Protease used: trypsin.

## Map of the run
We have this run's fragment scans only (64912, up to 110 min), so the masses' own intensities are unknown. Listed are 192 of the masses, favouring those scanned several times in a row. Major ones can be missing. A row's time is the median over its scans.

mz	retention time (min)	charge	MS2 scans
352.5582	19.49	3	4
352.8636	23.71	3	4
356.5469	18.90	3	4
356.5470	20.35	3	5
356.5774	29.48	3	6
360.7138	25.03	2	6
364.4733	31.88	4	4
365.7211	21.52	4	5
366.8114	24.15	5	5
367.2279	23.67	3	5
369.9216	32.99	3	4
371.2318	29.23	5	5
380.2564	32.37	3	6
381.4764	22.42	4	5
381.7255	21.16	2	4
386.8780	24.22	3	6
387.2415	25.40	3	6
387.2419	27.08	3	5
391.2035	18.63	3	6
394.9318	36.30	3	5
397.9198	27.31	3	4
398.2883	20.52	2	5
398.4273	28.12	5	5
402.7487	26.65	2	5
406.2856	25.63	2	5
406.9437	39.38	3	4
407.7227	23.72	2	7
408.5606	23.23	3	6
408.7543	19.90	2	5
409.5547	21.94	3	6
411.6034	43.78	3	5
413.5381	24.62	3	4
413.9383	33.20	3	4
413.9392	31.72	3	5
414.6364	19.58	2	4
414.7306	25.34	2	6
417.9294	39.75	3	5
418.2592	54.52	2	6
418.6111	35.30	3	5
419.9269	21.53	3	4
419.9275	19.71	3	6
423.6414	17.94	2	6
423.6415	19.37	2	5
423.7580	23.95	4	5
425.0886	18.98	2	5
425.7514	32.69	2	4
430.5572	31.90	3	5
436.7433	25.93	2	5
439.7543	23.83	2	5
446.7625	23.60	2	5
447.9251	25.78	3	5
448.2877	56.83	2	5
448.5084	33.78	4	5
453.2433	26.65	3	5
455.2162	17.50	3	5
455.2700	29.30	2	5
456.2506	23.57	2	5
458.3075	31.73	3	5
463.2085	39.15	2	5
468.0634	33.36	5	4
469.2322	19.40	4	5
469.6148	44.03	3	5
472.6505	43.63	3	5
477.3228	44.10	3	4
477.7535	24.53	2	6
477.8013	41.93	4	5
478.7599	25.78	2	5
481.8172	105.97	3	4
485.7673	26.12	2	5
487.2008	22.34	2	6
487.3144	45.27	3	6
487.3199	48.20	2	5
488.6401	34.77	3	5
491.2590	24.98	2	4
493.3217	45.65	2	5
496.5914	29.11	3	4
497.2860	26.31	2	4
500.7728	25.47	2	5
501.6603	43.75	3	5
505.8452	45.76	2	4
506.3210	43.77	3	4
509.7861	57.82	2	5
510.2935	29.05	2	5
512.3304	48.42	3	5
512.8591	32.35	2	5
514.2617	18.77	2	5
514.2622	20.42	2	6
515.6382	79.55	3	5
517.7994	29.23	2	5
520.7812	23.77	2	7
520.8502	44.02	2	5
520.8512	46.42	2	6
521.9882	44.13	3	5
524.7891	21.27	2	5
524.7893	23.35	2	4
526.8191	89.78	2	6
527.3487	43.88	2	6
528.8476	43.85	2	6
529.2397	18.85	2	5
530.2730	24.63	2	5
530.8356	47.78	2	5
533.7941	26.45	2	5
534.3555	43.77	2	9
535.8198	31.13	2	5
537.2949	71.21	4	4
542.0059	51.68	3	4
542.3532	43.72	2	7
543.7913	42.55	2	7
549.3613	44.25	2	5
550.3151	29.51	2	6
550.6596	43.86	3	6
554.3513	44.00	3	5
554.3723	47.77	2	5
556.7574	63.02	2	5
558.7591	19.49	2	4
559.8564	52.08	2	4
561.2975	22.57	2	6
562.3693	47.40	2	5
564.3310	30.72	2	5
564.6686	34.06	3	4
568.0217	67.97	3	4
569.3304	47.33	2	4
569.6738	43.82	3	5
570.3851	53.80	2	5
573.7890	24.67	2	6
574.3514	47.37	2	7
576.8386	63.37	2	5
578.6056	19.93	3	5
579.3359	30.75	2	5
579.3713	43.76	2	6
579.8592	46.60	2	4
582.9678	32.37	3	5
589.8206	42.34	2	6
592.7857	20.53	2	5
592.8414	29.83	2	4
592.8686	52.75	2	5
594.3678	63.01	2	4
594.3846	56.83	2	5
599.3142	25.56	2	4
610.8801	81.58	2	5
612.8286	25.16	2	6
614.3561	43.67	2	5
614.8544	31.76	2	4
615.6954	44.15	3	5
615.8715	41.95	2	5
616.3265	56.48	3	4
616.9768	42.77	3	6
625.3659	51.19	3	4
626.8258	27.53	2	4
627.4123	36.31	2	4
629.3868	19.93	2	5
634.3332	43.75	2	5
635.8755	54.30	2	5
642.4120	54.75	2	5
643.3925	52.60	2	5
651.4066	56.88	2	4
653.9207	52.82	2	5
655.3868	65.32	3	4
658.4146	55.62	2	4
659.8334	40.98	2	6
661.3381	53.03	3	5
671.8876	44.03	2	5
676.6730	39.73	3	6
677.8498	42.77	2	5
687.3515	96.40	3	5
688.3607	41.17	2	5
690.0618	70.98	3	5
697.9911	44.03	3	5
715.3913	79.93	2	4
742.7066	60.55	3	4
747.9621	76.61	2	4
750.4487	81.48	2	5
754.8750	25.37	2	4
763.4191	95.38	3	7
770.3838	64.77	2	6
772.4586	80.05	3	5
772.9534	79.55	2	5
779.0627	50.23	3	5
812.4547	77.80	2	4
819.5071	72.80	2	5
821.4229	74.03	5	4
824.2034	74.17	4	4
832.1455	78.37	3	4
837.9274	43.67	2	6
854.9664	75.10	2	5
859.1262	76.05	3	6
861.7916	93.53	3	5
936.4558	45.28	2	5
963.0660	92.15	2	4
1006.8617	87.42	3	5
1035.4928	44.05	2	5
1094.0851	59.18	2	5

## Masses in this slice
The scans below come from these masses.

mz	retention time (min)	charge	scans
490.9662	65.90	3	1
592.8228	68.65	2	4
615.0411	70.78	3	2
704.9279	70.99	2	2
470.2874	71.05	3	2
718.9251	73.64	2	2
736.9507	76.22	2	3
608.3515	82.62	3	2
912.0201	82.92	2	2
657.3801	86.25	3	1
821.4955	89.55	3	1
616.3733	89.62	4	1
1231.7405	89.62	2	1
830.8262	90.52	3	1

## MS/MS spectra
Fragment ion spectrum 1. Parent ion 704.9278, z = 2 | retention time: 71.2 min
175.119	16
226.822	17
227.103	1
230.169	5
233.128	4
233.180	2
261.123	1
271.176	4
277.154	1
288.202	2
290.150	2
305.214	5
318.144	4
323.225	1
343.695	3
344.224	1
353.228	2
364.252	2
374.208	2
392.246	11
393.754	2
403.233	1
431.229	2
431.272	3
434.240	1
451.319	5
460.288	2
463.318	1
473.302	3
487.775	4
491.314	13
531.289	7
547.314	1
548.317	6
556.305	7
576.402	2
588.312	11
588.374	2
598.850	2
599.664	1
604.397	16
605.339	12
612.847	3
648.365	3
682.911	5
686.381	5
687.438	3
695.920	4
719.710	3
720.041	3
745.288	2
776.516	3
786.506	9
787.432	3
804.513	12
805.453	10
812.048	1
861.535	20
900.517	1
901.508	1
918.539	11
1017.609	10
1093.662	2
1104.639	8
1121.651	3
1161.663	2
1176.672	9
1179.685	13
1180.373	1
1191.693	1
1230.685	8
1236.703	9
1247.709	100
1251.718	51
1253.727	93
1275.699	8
Top candidate: [TMTpro]-SVITVGPYLR
Posterior probability: 99%
Peak identities: 175.12: y1 | 271.18: y2-17 | 288.20: y2 | 305.21: tag ion | 318.14: internal GPY | 364.25: a1 | 374.21: internal PYL | 392.25: b1 | 403.23: y7^2+ | 431.23: internal GPYL | 434.24: y3-17 | 463.32: a2 | 473.30: b2-18 | 491.31: b2 | 531.29: y4-17 | 548.32: y4 | 576.40: a3 | 588.31: y5-17 | 604.40: b3 | 605.34: y5 | 687.44: b4-18 | 695.92: parent-18^2+ | 776.52: a5 | 786.51: b5-18 | 804.51: b5 | 805.45: y7 | 861.54: b6 | 901.51: y8-17 | 918.54: y8 | 1017.61: y9 | 1093.66: a8 | 1121.65: b8

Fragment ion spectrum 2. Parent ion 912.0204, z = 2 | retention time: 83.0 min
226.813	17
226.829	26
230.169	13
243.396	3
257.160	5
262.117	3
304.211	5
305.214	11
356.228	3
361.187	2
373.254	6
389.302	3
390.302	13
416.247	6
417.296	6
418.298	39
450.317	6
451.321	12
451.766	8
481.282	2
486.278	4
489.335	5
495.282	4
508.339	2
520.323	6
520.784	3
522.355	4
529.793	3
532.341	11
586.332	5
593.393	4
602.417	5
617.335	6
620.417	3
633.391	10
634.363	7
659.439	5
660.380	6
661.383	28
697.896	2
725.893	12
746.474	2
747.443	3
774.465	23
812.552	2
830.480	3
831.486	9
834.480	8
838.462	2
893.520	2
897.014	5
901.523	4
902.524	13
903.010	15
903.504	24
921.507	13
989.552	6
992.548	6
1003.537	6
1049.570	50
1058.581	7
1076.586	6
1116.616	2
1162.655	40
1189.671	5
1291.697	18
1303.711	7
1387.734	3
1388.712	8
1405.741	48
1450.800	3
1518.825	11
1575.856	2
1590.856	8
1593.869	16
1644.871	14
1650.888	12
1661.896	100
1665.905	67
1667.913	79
Top candidate: [TMTpro]-LNELGASSINFVVR
Posterior probability: 99%
Peak identities: 257.16: y2-17 | 262.12: internal NF | 305.21: tag ion | 356.23: y3-17 | 361.19: internal NFV | 373.25: y3 | 390.30: a1 | 418.30: b1 | 520.32: y4 | 532.34: b2 | 617.34: y5-17 | 633.39: a3 | 634.36: y5 | 661.38: b3 | 746.47: a4 | 747.44: y6 | 774.47: b4 | 831.49: b5 | 834.48: y7 | 902.52: b6 | 903.01: parent-18^2+ | 903.50: parent-17^2+ | 921.51: y8 | 989.55: b7 | 992.55: y9 | 1049.57: y10 | 1058.58: b8-18 | 1076.59: b8 | 1162.66: y11 | 1189.67: b9 | 1291.70: y12 | 1303.71: b10 | 1387.73: y13-18 | 1388.71: y13-17 | 1405.74: y13

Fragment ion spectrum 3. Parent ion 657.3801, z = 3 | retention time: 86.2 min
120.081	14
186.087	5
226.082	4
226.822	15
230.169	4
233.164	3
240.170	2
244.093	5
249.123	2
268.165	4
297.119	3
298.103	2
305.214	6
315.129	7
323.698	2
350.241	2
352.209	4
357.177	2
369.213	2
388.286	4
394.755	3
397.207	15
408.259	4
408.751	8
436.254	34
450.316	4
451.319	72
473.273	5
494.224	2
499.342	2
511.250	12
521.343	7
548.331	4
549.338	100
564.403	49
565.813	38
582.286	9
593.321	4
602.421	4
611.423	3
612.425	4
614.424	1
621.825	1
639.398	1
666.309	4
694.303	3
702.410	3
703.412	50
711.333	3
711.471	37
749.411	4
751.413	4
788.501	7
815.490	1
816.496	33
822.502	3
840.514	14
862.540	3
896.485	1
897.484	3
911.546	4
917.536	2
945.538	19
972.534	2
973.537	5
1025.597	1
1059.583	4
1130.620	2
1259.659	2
Top candidate: [TMTpro]-MIPGLENAEFLK[TMTpro]
Posterior probability: 99%
Peak identities: 120.08: imm F | 186.09: internal NA | 226.08: internal EN-18 | 244.09: internal EN | 268.17: internal IPG | 297.12: internal ENA-18 | 305.21: tag ion | 315.13: internal ENA | 357.18: internal LEN | 397.21: internal PGLE | 408.26: a1 | 436.25: b1 | 451.32: y1 | 511.25: internal PGLEN | 521.34: a2 | 549.34: b2 | 564.40: y2 | 582.29: internal PGLENA | 703.41: b4 | 711.47: y3 | 788.50: a5 | 816.50: b5 | 822.50: y4-18 | 840.51: y4 | 911.55: y5 | 945.54: b6 | 1025.60: y6 | 1059.58: b7 | 1130.62: b8 | 1259.66: b9

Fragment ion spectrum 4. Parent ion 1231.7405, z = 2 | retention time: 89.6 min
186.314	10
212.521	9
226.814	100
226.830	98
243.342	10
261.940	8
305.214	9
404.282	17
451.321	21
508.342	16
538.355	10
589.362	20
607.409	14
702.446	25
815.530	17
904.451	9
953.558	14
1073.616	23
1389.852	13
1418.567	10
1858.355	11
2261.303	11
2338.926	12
Top candidate: [TMTpro]-VGQILEEPLLINTSLSK[TMTpro]
Posterior probability: 99%
Peak identities: 305.21: tag ion | 404.28: b1 | 451.32: y1 | 538.36: y2 | 589.36: b3 | 702.45: b4 | 815.53: b5 | 953.56: y6 | 1073.62: b7 | 1389.85: y10

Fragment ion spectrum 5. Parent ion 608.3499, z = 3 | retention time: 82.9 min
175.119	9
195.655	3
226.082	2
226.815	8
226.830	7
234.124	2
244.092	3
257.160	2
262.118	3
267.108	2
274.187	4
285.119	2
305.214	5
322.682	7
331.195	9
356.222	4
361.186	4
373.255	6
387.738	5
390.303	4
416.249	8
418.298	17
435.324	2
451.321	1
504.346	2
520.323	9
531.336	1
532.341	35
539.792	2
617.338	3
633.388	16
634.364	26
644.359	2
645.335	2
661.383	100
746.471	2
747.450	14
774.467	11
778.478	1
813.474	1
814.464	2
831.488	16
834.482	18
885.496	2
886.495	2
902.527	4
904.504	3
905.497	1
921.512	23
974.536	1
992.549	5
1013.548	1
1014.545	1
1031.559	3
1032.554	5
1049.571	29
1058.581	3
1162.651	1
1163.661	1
The same neutral mass as scan 2, in a different charge state and at about the same time. Shared peaks include that scan's y4, y5, y6, y7, y8, y9, y10 and y11.
Top candidate: [TMTpro]-LNELGASSINFVVR
Posterior probability: 99%
Peak identities: 175.12: y1 | 226.08: internal NE-18 | 234.12: internal NF-28 | 244.09: internal NE | 257.16: y2-17 | 262.12: internal NF | 274.19: y2 | 305.21: tag ion | 361.19: internal NFV | 373.26: y3 | 390.30: a1 | 418.30: b1 | 504.35: a2 | 520.32: y4 | 532.34: b2 | 617.34: y5-17 | 633.39: a3 | 634.36: y5 | 644.36: b3-17 | 661.38: b3 | 746.47: a4 | 747.45: y6 | 774.47: b4 | 813.47: b5-18 | 814.46: b5-17 | 831.49: b5 | 834.48: y7 | 885.50: b6-17 | 886.50: b6-17 isotope | 902.53: b6 | 921.51: y8 | 974.54: y9-18 | 992.55: y9 | 1031.56: y10-18 | 1032.55: y10-17 | 1049.57: y10 | 1058.58: b8-18 | 1162.65: y11 | 1163.66: y11 isotope

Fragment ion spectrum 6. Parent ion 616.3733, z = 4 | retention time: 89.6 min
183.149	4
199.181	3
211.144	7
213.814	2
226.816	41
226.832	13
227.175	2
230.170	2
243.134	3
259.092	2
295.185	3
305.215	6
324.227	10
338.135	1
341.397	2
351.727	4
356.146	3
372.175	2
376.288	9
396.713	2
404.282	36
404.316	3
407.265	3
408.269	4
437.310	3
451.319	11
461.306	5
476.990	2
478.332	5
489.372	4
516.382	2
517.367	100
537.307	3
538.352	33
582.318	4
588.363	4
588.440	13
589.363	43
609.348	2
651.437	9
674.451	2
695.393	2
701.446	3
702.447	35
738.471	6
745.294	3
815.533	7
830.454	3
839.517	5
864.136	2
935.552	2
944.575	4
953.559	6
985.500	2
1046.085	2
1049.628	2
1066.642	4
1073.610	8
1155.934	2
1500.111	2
Same neutral mass as scan 4, in a different charge state and at about the same time. The peaks in common include that scan's b1, b3, b4, b5, b7, y1, y2 and y6.
Top candidate: [TMTpro]-VGQILEEPLLINTSLSK[TMTpro]
Posterior probability: 99%
Peak identities: 183.15: internal PL-28 | 199.18: internal IL-28 | 211.14: internal PL | 227.18: internal IL | 243.13: internal LE | 259.09: internal EE | 305.22: tag ion | 324.23: internal PLL | 338.14: internal EEP-18 | 356.15: internal EEP | 372.18: internal LEE | 376.29: a1 | 404.28: b1 | 437.31: internal PLLI | 451.32: y1 | 461.31: b2 | 538.35: y2 | 589.36: b3 | 651.44: y3 | 674.45: a4 | 702.45: b4 | 738.47: y4 | 815.53: b5 | 839.52: y5 | 935.55: y6-18 | 944.58: b6 | 953.56: y6 | 1066.64: y7 | 1073.61: b7

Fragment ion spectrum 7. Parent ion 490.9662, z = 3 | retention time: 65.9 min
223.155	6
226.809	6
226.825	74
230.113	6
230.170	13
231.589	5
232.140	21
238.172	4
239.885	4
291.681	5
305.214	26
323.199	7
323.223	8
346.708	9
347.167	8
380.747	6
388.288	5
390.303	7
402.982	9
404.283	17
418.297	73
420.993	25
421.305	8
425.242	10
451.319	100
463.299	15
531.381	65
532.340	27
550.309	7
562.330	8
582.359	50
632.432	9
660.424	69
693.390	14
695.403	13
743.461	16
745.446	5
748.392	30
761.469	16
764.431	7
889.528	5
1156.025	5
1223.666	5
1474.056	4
Top candidate: [TMTpro]-LLETQMK[TMTpro]
Posterior probability: 99%
Peak identities: 230.11: internal TQ | 291.68: y2^2+ | 305.21: tag ion | 390.30: a1 | 418.30: b1 | 451.32: y1 | 531.38: b2 | 582.36: y2 | 632.43: a3 | 660.42: b3 | 693.39: y3-17 | 743.46: b4-18 | 761.47: b4 | 889.53: b5

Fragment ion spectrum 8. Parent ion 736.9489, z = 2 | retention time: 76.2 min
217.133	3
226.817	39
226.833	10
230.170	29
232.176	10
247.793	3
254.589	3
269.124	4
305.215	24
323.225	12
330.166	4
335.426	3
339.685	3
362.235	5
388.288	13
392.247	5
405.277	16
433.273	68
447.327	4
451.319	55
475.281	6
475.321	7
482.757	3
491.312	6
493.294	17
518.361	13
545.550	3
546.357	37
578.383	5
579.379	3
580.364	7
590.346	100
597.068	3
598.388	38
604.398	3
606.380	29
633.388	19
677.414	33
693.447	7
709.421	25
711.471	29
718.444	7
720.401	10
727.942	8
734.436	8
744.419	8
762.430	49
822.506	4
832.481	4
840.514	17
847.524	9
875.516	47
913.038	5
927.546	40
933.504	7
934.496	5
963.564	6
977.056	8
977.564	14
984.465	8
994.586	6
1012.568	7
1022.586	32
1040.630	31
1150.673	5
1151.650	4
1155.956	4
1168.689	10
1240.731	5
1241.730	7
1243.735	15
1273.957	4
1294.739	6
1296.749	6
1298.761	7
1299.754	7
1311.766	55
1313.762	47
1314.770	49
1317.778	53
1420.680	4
Top candidate: [TMTpro]-QISELFK[TMTpro]
Posterior probability: 99%
Peak identities: 305.22: tag ion | 330.17: internal ISE | 405.28: a1 | 433.27: b1 | 451.32: y1 | 518.36: a2 | 546.36: b2 | 598.39: y2 | 633.39: b3 | 711.47: y3 | 727.94: parent-18^2+ | 734.44: a4 | 744.42: b4-18 | 762.43: b4 | 822.51: y4-18 | 840.51: y4 | 847.52: a5 | 875.52: b5 | 927.55: y5 | 994.59: a6 | 1022.59: b6 | 1040.63: y6

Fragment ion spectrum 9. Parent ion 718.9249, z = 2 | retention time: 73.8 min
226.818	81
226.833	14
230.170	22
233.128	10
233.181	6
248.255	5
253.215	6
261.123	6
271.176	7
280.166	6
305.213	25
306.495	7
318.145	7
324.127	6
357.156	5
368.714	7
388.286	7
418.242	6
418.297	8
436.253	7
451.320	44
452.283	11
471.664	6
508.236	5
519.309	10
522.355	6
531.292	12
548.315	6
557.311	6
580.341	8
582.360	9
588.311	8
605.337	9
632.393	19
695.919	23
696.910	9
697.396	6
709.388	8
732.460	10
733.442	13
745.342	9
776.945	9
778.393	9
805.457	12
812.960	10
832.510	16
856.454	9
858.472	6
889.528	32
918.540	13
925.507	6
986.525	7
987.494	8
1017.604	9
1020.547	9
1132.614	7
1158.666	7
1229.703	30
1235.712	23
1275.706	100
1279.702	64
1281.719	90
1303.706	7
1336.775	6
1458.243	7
Relative to scan 1, this peptide measures about 27.99 Da heavier. Shared peaks include that scan's y4, y5, y7, y8 and y9. Moved by the same mass: that scan's b2 to 519.31, b3 to 632.39, b5 to 832.51, b6 to 889.53.
Top candidate: [TMTpro]-S[Formyl]VITVGPYLR
Posterior probability: 90%
Peak identities: 271.18: y2-17 | 305.21: tag ion | 519.31: b2 | 531.29: y4-17 | 548.32: y4 | 588.31: y5-17 | 605.34: y5 | 632.39: b3 | 733.44: b4 | 805.46: y7 | 832.51: b5 | 889.53: b6 | 918.54: y8 | 1017.60: y9

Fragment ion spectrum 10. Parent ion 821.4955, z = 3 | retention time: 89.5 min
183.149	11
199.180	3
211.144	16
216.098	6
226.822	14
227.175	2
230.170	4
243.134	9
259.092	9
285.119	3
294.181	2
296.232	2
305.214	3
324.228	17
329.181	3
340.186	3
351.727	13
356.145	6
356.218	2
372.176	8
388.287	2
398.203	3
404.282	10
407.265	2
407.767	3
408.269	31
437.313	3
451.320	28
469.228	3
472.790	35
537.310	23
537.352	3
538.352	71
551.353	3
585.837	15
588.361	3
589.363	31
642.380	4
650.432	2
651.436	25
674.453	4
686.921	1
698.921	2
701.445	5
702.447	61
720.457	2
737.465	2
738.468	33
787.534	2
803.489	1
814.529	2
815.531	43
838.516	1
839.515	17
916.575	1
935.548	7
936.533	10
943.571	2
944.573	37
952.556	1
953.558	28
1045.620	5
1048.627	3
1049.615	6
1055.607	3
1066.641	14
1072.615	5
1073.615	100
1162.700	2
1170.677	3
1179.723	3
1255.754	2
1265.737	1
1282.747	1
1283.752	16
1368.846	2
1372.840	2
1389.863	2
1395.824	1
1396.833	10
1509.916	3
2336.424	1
Same neutral mass as scan 6, in a different charge state and at about the same time. Recurring here: scan 6's b7, y1, y2, y3, y4, y5, y6 and y7.
Top candidate: [TMTpro]-VGQILEEPLLINTSLSK[TMTpro]
Posterior probability: 99%
Peak identities: 183.15: internal PL-28 | 199.18: internal IL-28 | 211.14: internal PL | 216.10: internal NT | 227.18: internal IL | 243.13: internal LE | 259.09: internal EE | 305.21: tag ion | 324.23: internal PLL | 329.18: internal INT | 340.19: internal EPL | 356.15: internal EEP | 356.22: internal ILE | 372.18: internal LEE | 404.28: b1 | 437.31: internal PLLI | 451.32: y1 | 469.23: internal LEEP | 538.35: y2 | 551.35: internal PLLIN | 589.36: b3 | 651.44: y3 | 674.45: a4 | 686.92: y10-17^2+ | 702.45: b4 | 720.46: y4-18 | 738.47: y4 | 787.53: a5 | 815.53: b5 | 839.52: y5 | 916.58: a6 | 935.55: y6-18 | 936.53: y6-17 | 944.57: b6 | 953.56: y6 | 1045.62: a7 | 1048.63: y7-18 | 1049.62: y7-17 | 1055.61: b7-18 | 1066.64: y7 | 1073.62: b7 | 1162.70: y8-17 | 1170.68: b8 | 1179.72: y8 | 1255.75: a9 | 1265.74: b9-18 | 1283.75: b9 | 1368.85: a10 | 1372.84: y10-17 | 1389.86: y10 | 1396.83: b10 | 1509.92: b11

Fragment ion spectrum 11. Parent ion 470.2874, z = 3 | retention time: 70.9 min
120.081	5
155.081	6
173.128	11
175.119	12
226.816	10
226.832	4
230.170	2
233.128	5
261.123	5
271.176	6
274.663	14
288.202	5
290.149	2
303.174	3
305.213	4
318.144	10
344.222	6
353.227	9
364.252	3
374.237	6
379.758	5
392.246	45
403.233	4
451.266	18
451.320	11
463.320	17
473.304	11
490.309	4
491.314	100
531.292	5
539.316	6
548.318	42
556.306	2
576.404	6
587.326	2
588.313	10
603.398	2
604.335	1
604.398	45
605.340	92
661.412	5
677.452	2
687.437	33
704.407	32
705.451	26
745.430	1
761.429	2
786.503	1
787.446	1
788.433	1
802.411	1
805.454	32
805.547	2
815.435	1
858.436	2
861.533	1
The same neutral mass as scan 1, in a different charge state and at about the same time. The peaks in common include scan 1's b3, b6, y1, y2, y4, y5, y7 and y7^2+.
Top candidate: [TMTpro]-SVITVGPYLR
Posterior probability: 99%
Peak identities: 155.08: internal GP | 175.12: y1 | 233.13: internal PY-28 | 261.12: internal PY | 271.18: y2-17 | 274.66: y4^2+ | 288.20: y2 | 303.17: y5^2+ | 305.21: tag ion | 318.14: internal GPY | 364.25: a1 | 392.25: b1 | 403.23: y7^2+ | 451.27: y3 | 463.32: a2 | 473.30: b2-18 | 491.31: b2 | 531.29: y4-17 | 548.32: y4 | 576.40: a3 | 588.31: y5-17 | 604.40: b3 | 605.34: y5 | 677.45: a4 | 687.44: b4-18 | 704.41: y6 | 705.45: b4 | 786.50: b5-18 | 787.45: y7-18 | 788.43: y7-17 | 805.45: y7 | 861.53: b6

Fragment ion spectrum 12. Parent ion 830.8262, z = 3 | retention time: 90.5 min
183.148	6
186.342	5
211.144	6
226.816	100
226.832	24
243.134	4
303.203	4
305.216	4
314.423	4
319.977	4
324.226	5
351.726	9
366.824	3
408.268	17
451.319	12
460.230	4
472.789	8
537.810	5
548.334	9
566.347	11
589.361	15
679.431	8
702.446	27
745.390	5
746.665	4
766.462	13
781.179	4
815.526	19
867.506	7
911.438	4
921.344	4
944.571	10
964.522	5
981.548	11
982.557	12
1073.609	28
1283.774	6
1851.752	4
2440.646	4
Against scan 4, this peptide measures about 27.99 Da heavier. Shared peaks include scan 4's b3, b4, b5, b7 and y1. Moved by the same mass: scan 4's y2 to 566.35, y6 to 981.55.
Top candidate: [TMTpro]-VGQILEEPLLINTSLS[Formyl]K[TMTpro]
Posterior probability: 90%
Peak identities: 183.15: internal PL-28 | 211.14: internal PL | 243.13: internal LE | 305.22: tag ion | 324.23: internal PLL | 451.32: y1 | 548.33: y2-18 | 566.35: y2 | 589.36: b3 | 679.43: y3 | 702.45: b4 | 766.46: y4 | 815.53: b5 | 867.51: y5 | 944.57: b6 | 964.52: y6-17 | 981.55: y6 | 982.56: y6 isotope | 1073.61: b7

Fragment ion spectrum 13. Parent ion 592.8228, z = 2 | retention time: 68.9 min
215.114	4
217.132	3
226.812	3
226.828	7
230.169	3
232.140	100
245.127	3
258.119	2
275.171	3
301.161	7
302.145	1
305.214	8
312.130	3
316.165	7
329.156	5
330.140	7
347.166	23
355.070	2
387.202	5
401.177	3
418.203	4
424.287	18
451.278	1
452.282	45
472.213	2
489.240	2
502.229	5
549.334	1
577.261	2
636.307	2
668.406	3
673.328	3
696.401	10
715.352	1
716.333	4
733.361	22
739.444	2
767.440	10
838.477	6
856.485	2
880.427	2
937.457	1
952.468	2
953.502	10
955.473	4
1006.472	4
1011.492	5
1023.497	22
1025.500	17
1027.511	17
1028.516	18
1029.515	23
Top candidate: [TMTpro]-FPFAAN[Deamidated]GR
Posterior probability: 99%
Peak identities: 215.11: y2-17 | 217.13: internal PF-28 | 232.14: y2 | 245.13: internal PF | 305.21: tag ion | 316.17: internal PFA | 329.16: y3-18 | 330.14: y3-17 | 347.17: y3 | 387.20: internal PFAA | 401.18: y4-17 | 418.20: y4 | 424.29: a1 | 452.28: b1 | 472.21: y5-17 | 489.24: y5 | 502.23: internal PFAAN[Deamidated] | 549.33: b2 | 636.31: y6 | 668.41: a3 | 696.40: b3 | 716.33: y7-17 | 733.36: y7 | 739.44: a4 | 767.44: b4 | 838.48: b5 | 953.50: b6

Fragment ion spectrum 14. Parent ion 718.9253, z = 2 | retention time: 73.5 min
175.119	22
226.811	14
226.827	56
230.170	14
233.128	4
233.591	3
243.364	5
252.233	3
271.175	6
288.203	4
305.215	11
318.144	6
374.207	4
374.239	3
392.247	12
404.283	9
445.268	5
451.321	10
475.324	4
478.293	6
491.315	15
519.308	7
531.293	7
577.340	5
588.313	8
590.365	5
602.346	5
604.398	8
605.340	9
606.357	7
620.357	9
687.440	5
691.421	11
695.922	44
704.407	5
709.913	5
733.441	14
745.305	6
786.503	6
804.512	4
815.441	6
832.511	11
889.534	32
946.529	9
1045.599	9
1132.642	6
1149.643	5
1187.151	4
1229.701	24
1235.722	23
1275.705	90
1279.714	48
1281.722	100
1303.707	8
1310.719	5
The same precursor as scan 9 and at about the same time. A modification may sit on another residue here, which would move the fragments between the two sites. The peaks in common include scan 9's b4, b5, b6 and y5.
Top candidate: [TMTpro]-SVIT[Formyl]VGPYLR
Posterior probability: 90%
Peak identities: 175.12: y1 | 271.18: y2-17 | 288.20: y2 | 305.22: tag ion | 318.14: internal GPY | 374.21: internal PYL | 392.25: b1 | 491.32: b2 | 531.29: y4-17 | 588.31: y5-17 | 604.40: b3 | 605.34: y5 | 704.41: y6 | 709.91: parent-18^2+ | 733.44: b4 | 804.51: a5 | 815.44: y7-18 | 832.51: b5 | 889.53: b6 | 946.53: y8 | 1045.60: y9 | 1149.64: b8

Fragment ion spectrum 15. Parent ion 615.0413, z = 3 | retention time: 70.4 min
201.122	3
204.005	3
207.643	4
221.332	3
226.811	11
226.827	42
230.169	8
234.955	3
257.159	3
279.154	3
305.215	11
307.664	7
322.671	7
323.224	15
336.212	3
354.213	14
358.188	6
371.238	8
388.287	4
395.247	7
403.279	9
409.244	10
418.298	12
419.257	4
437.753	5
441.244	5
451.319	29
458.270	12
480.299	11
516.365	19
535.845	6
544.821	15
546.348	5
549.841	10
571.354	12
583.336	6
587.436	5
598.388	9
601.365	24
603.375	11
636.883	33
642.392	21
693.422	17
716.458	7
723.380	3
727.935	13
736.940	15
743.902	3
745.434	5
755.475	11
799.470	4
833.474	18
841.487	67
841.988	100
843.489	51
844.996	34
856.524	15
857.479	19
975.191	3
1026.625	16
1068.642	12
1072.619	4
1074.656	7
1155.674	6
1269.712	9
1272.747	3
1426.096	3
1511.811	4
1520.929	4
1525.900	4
Top candidate: [TMTpro]-LRNEGITLALSPVR
Posterior probability: 99%
Peak identities: 257.16: y2-17 | 305.22: tag ion | 336.21: b3-17^2+ | 354.21: y3-17 | 371.24: y3 | 409.24: b4^2+ | 418.30: b1 | 437.75: b5^2+ | 441.24: y4-17 | 458.27: y4 | 544.82: b7^2+ | 571.35: y5 | 601.37: b8^2+ | 636.88: b9^2+ | 642.39: y6 | 693.42: b10^2+ | 727.94: b11-18^2+ | 736.94: b11^2+ | 755.48: y7 | 799.47: b4-18 | 856.52: y8 | 857.48: b5-17 | 1026.63: y10 | 1155.67: y11 | 1269.71: y12 | 1272.75: b9

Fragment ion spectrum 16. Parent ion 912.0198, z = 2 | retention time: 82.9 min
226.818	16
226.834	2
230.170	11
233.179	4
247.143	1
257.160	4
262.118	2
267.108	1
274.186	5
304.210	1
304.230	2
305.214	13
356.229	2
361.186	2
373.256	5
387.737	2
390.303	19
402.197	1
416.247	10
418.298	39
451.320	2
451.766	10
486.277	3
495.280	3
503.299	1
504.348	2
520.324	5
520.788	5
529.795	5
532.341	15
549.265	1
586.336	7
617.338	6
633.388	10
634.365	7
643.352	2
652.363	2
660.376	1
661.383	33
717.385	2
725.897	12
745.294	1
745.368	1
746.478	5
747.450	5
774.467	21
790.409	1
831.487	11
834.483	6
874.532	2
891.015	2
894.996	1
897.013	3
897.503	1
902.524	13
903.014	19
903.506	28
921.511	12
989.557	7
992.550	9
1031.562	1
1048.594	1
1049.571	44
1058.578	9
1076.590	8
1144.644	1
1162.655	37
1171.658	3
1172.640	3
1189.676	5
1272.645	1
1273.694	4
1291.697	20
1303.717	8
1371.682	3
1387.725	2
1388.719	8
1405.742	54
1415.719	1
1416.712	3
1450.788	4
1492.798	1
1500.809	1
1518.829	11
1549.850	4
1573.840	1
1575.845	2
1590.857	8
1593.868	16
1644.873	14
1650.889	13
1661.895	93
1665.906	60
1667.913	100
Same precursor as scan 2 and at about the same time. Recurring here: that scan's y6, y7, y8, y9, y10, y11, y12 and y13.
Top candidate: [TMTpro]-LNELGASSINFVVR
Posterior probability: 99%
Peak identities: 247.14: internal FV | 257.16: y2-17 | 262.12: internal NF | 274.19: y2 | 305.21: tag ion | 356.23: y3-17 | 361.19: internal NFV | 373.26: y3 | 390.30: a1 | 402.20: internal SSIN | 418.30: b1 | 503.30: y4-17 | 504.35: a2 | 520.32: y4 | 532.34: b2 | 617.34: y5-17 | 633.39: a3 | 634.37: y5 | 661.38: b3 | 747.45: y6 | 774.47: b4 | 831.49: b5 | 834.48: y7 | 874.53: a6 | 902.52: b6 | 903.01: parent-18^2+ | 903.51: parent-17^2+ | 921.51: y8 | 989.56: b7 | 992.55: y9 | 1031.56: y10-18 | 1048.59: a8 | 1049.57: y10 | 1058.58: b8-18 | 1076.59: b8 | 1144.64: y11-18 | 1162.66: y11 | 1171.66: b9-18 | 1172.64: b9-17 | 1189.68: b9 | 1273.69: y12-18 | 1291.70: y12 | 1303.72: b10 | 1387.73: y13-18 | 1388.72: y13-17 | 1405.74: y13 | 1450.79: b11 | 1549.85: b12

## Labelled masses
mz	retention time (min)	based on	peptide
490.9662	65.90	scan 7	[TMTpro]-LLETQMK[TMTpro]
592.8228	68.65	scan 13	[TMTpro]-FPFAAN[Deamidated]GR
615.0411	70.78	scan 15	[TMTpro]-LRNEGITLALSPVR
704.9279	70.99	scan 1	[TMTpro]-SVITVGPYLR
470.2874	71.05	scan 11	[TMTpro]-SVITVGPYLR
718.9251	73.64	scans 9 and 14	[TMTpro]-SVIT[Formyl]VGPYLR
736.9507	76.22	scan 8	[TMTpro]-QISELFK[TMTpro]
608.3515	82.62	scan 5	[TMTpro]-LNELGASSINFVVR
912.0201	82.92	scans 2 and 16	[TMTpro]-LNELGASSINFVVR
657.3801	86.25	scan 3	[TMTpro]-MIPGLENAEFLK[TMTpro]
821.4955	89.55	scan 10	[TMTpro]-VGQILEEPLLINTSLSK[TMTpro]
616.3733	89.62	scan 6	[TMTpro]-VGQILEEPLLINTSLSK[TMTpro]
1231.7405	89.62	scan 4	[TMTpro]-VGQILEEPLLINTSLSK[TMTpro]
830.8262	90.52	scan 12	[TMTpro]-VGQILEEPLLINTSLS[Formyl]K[TMTpro]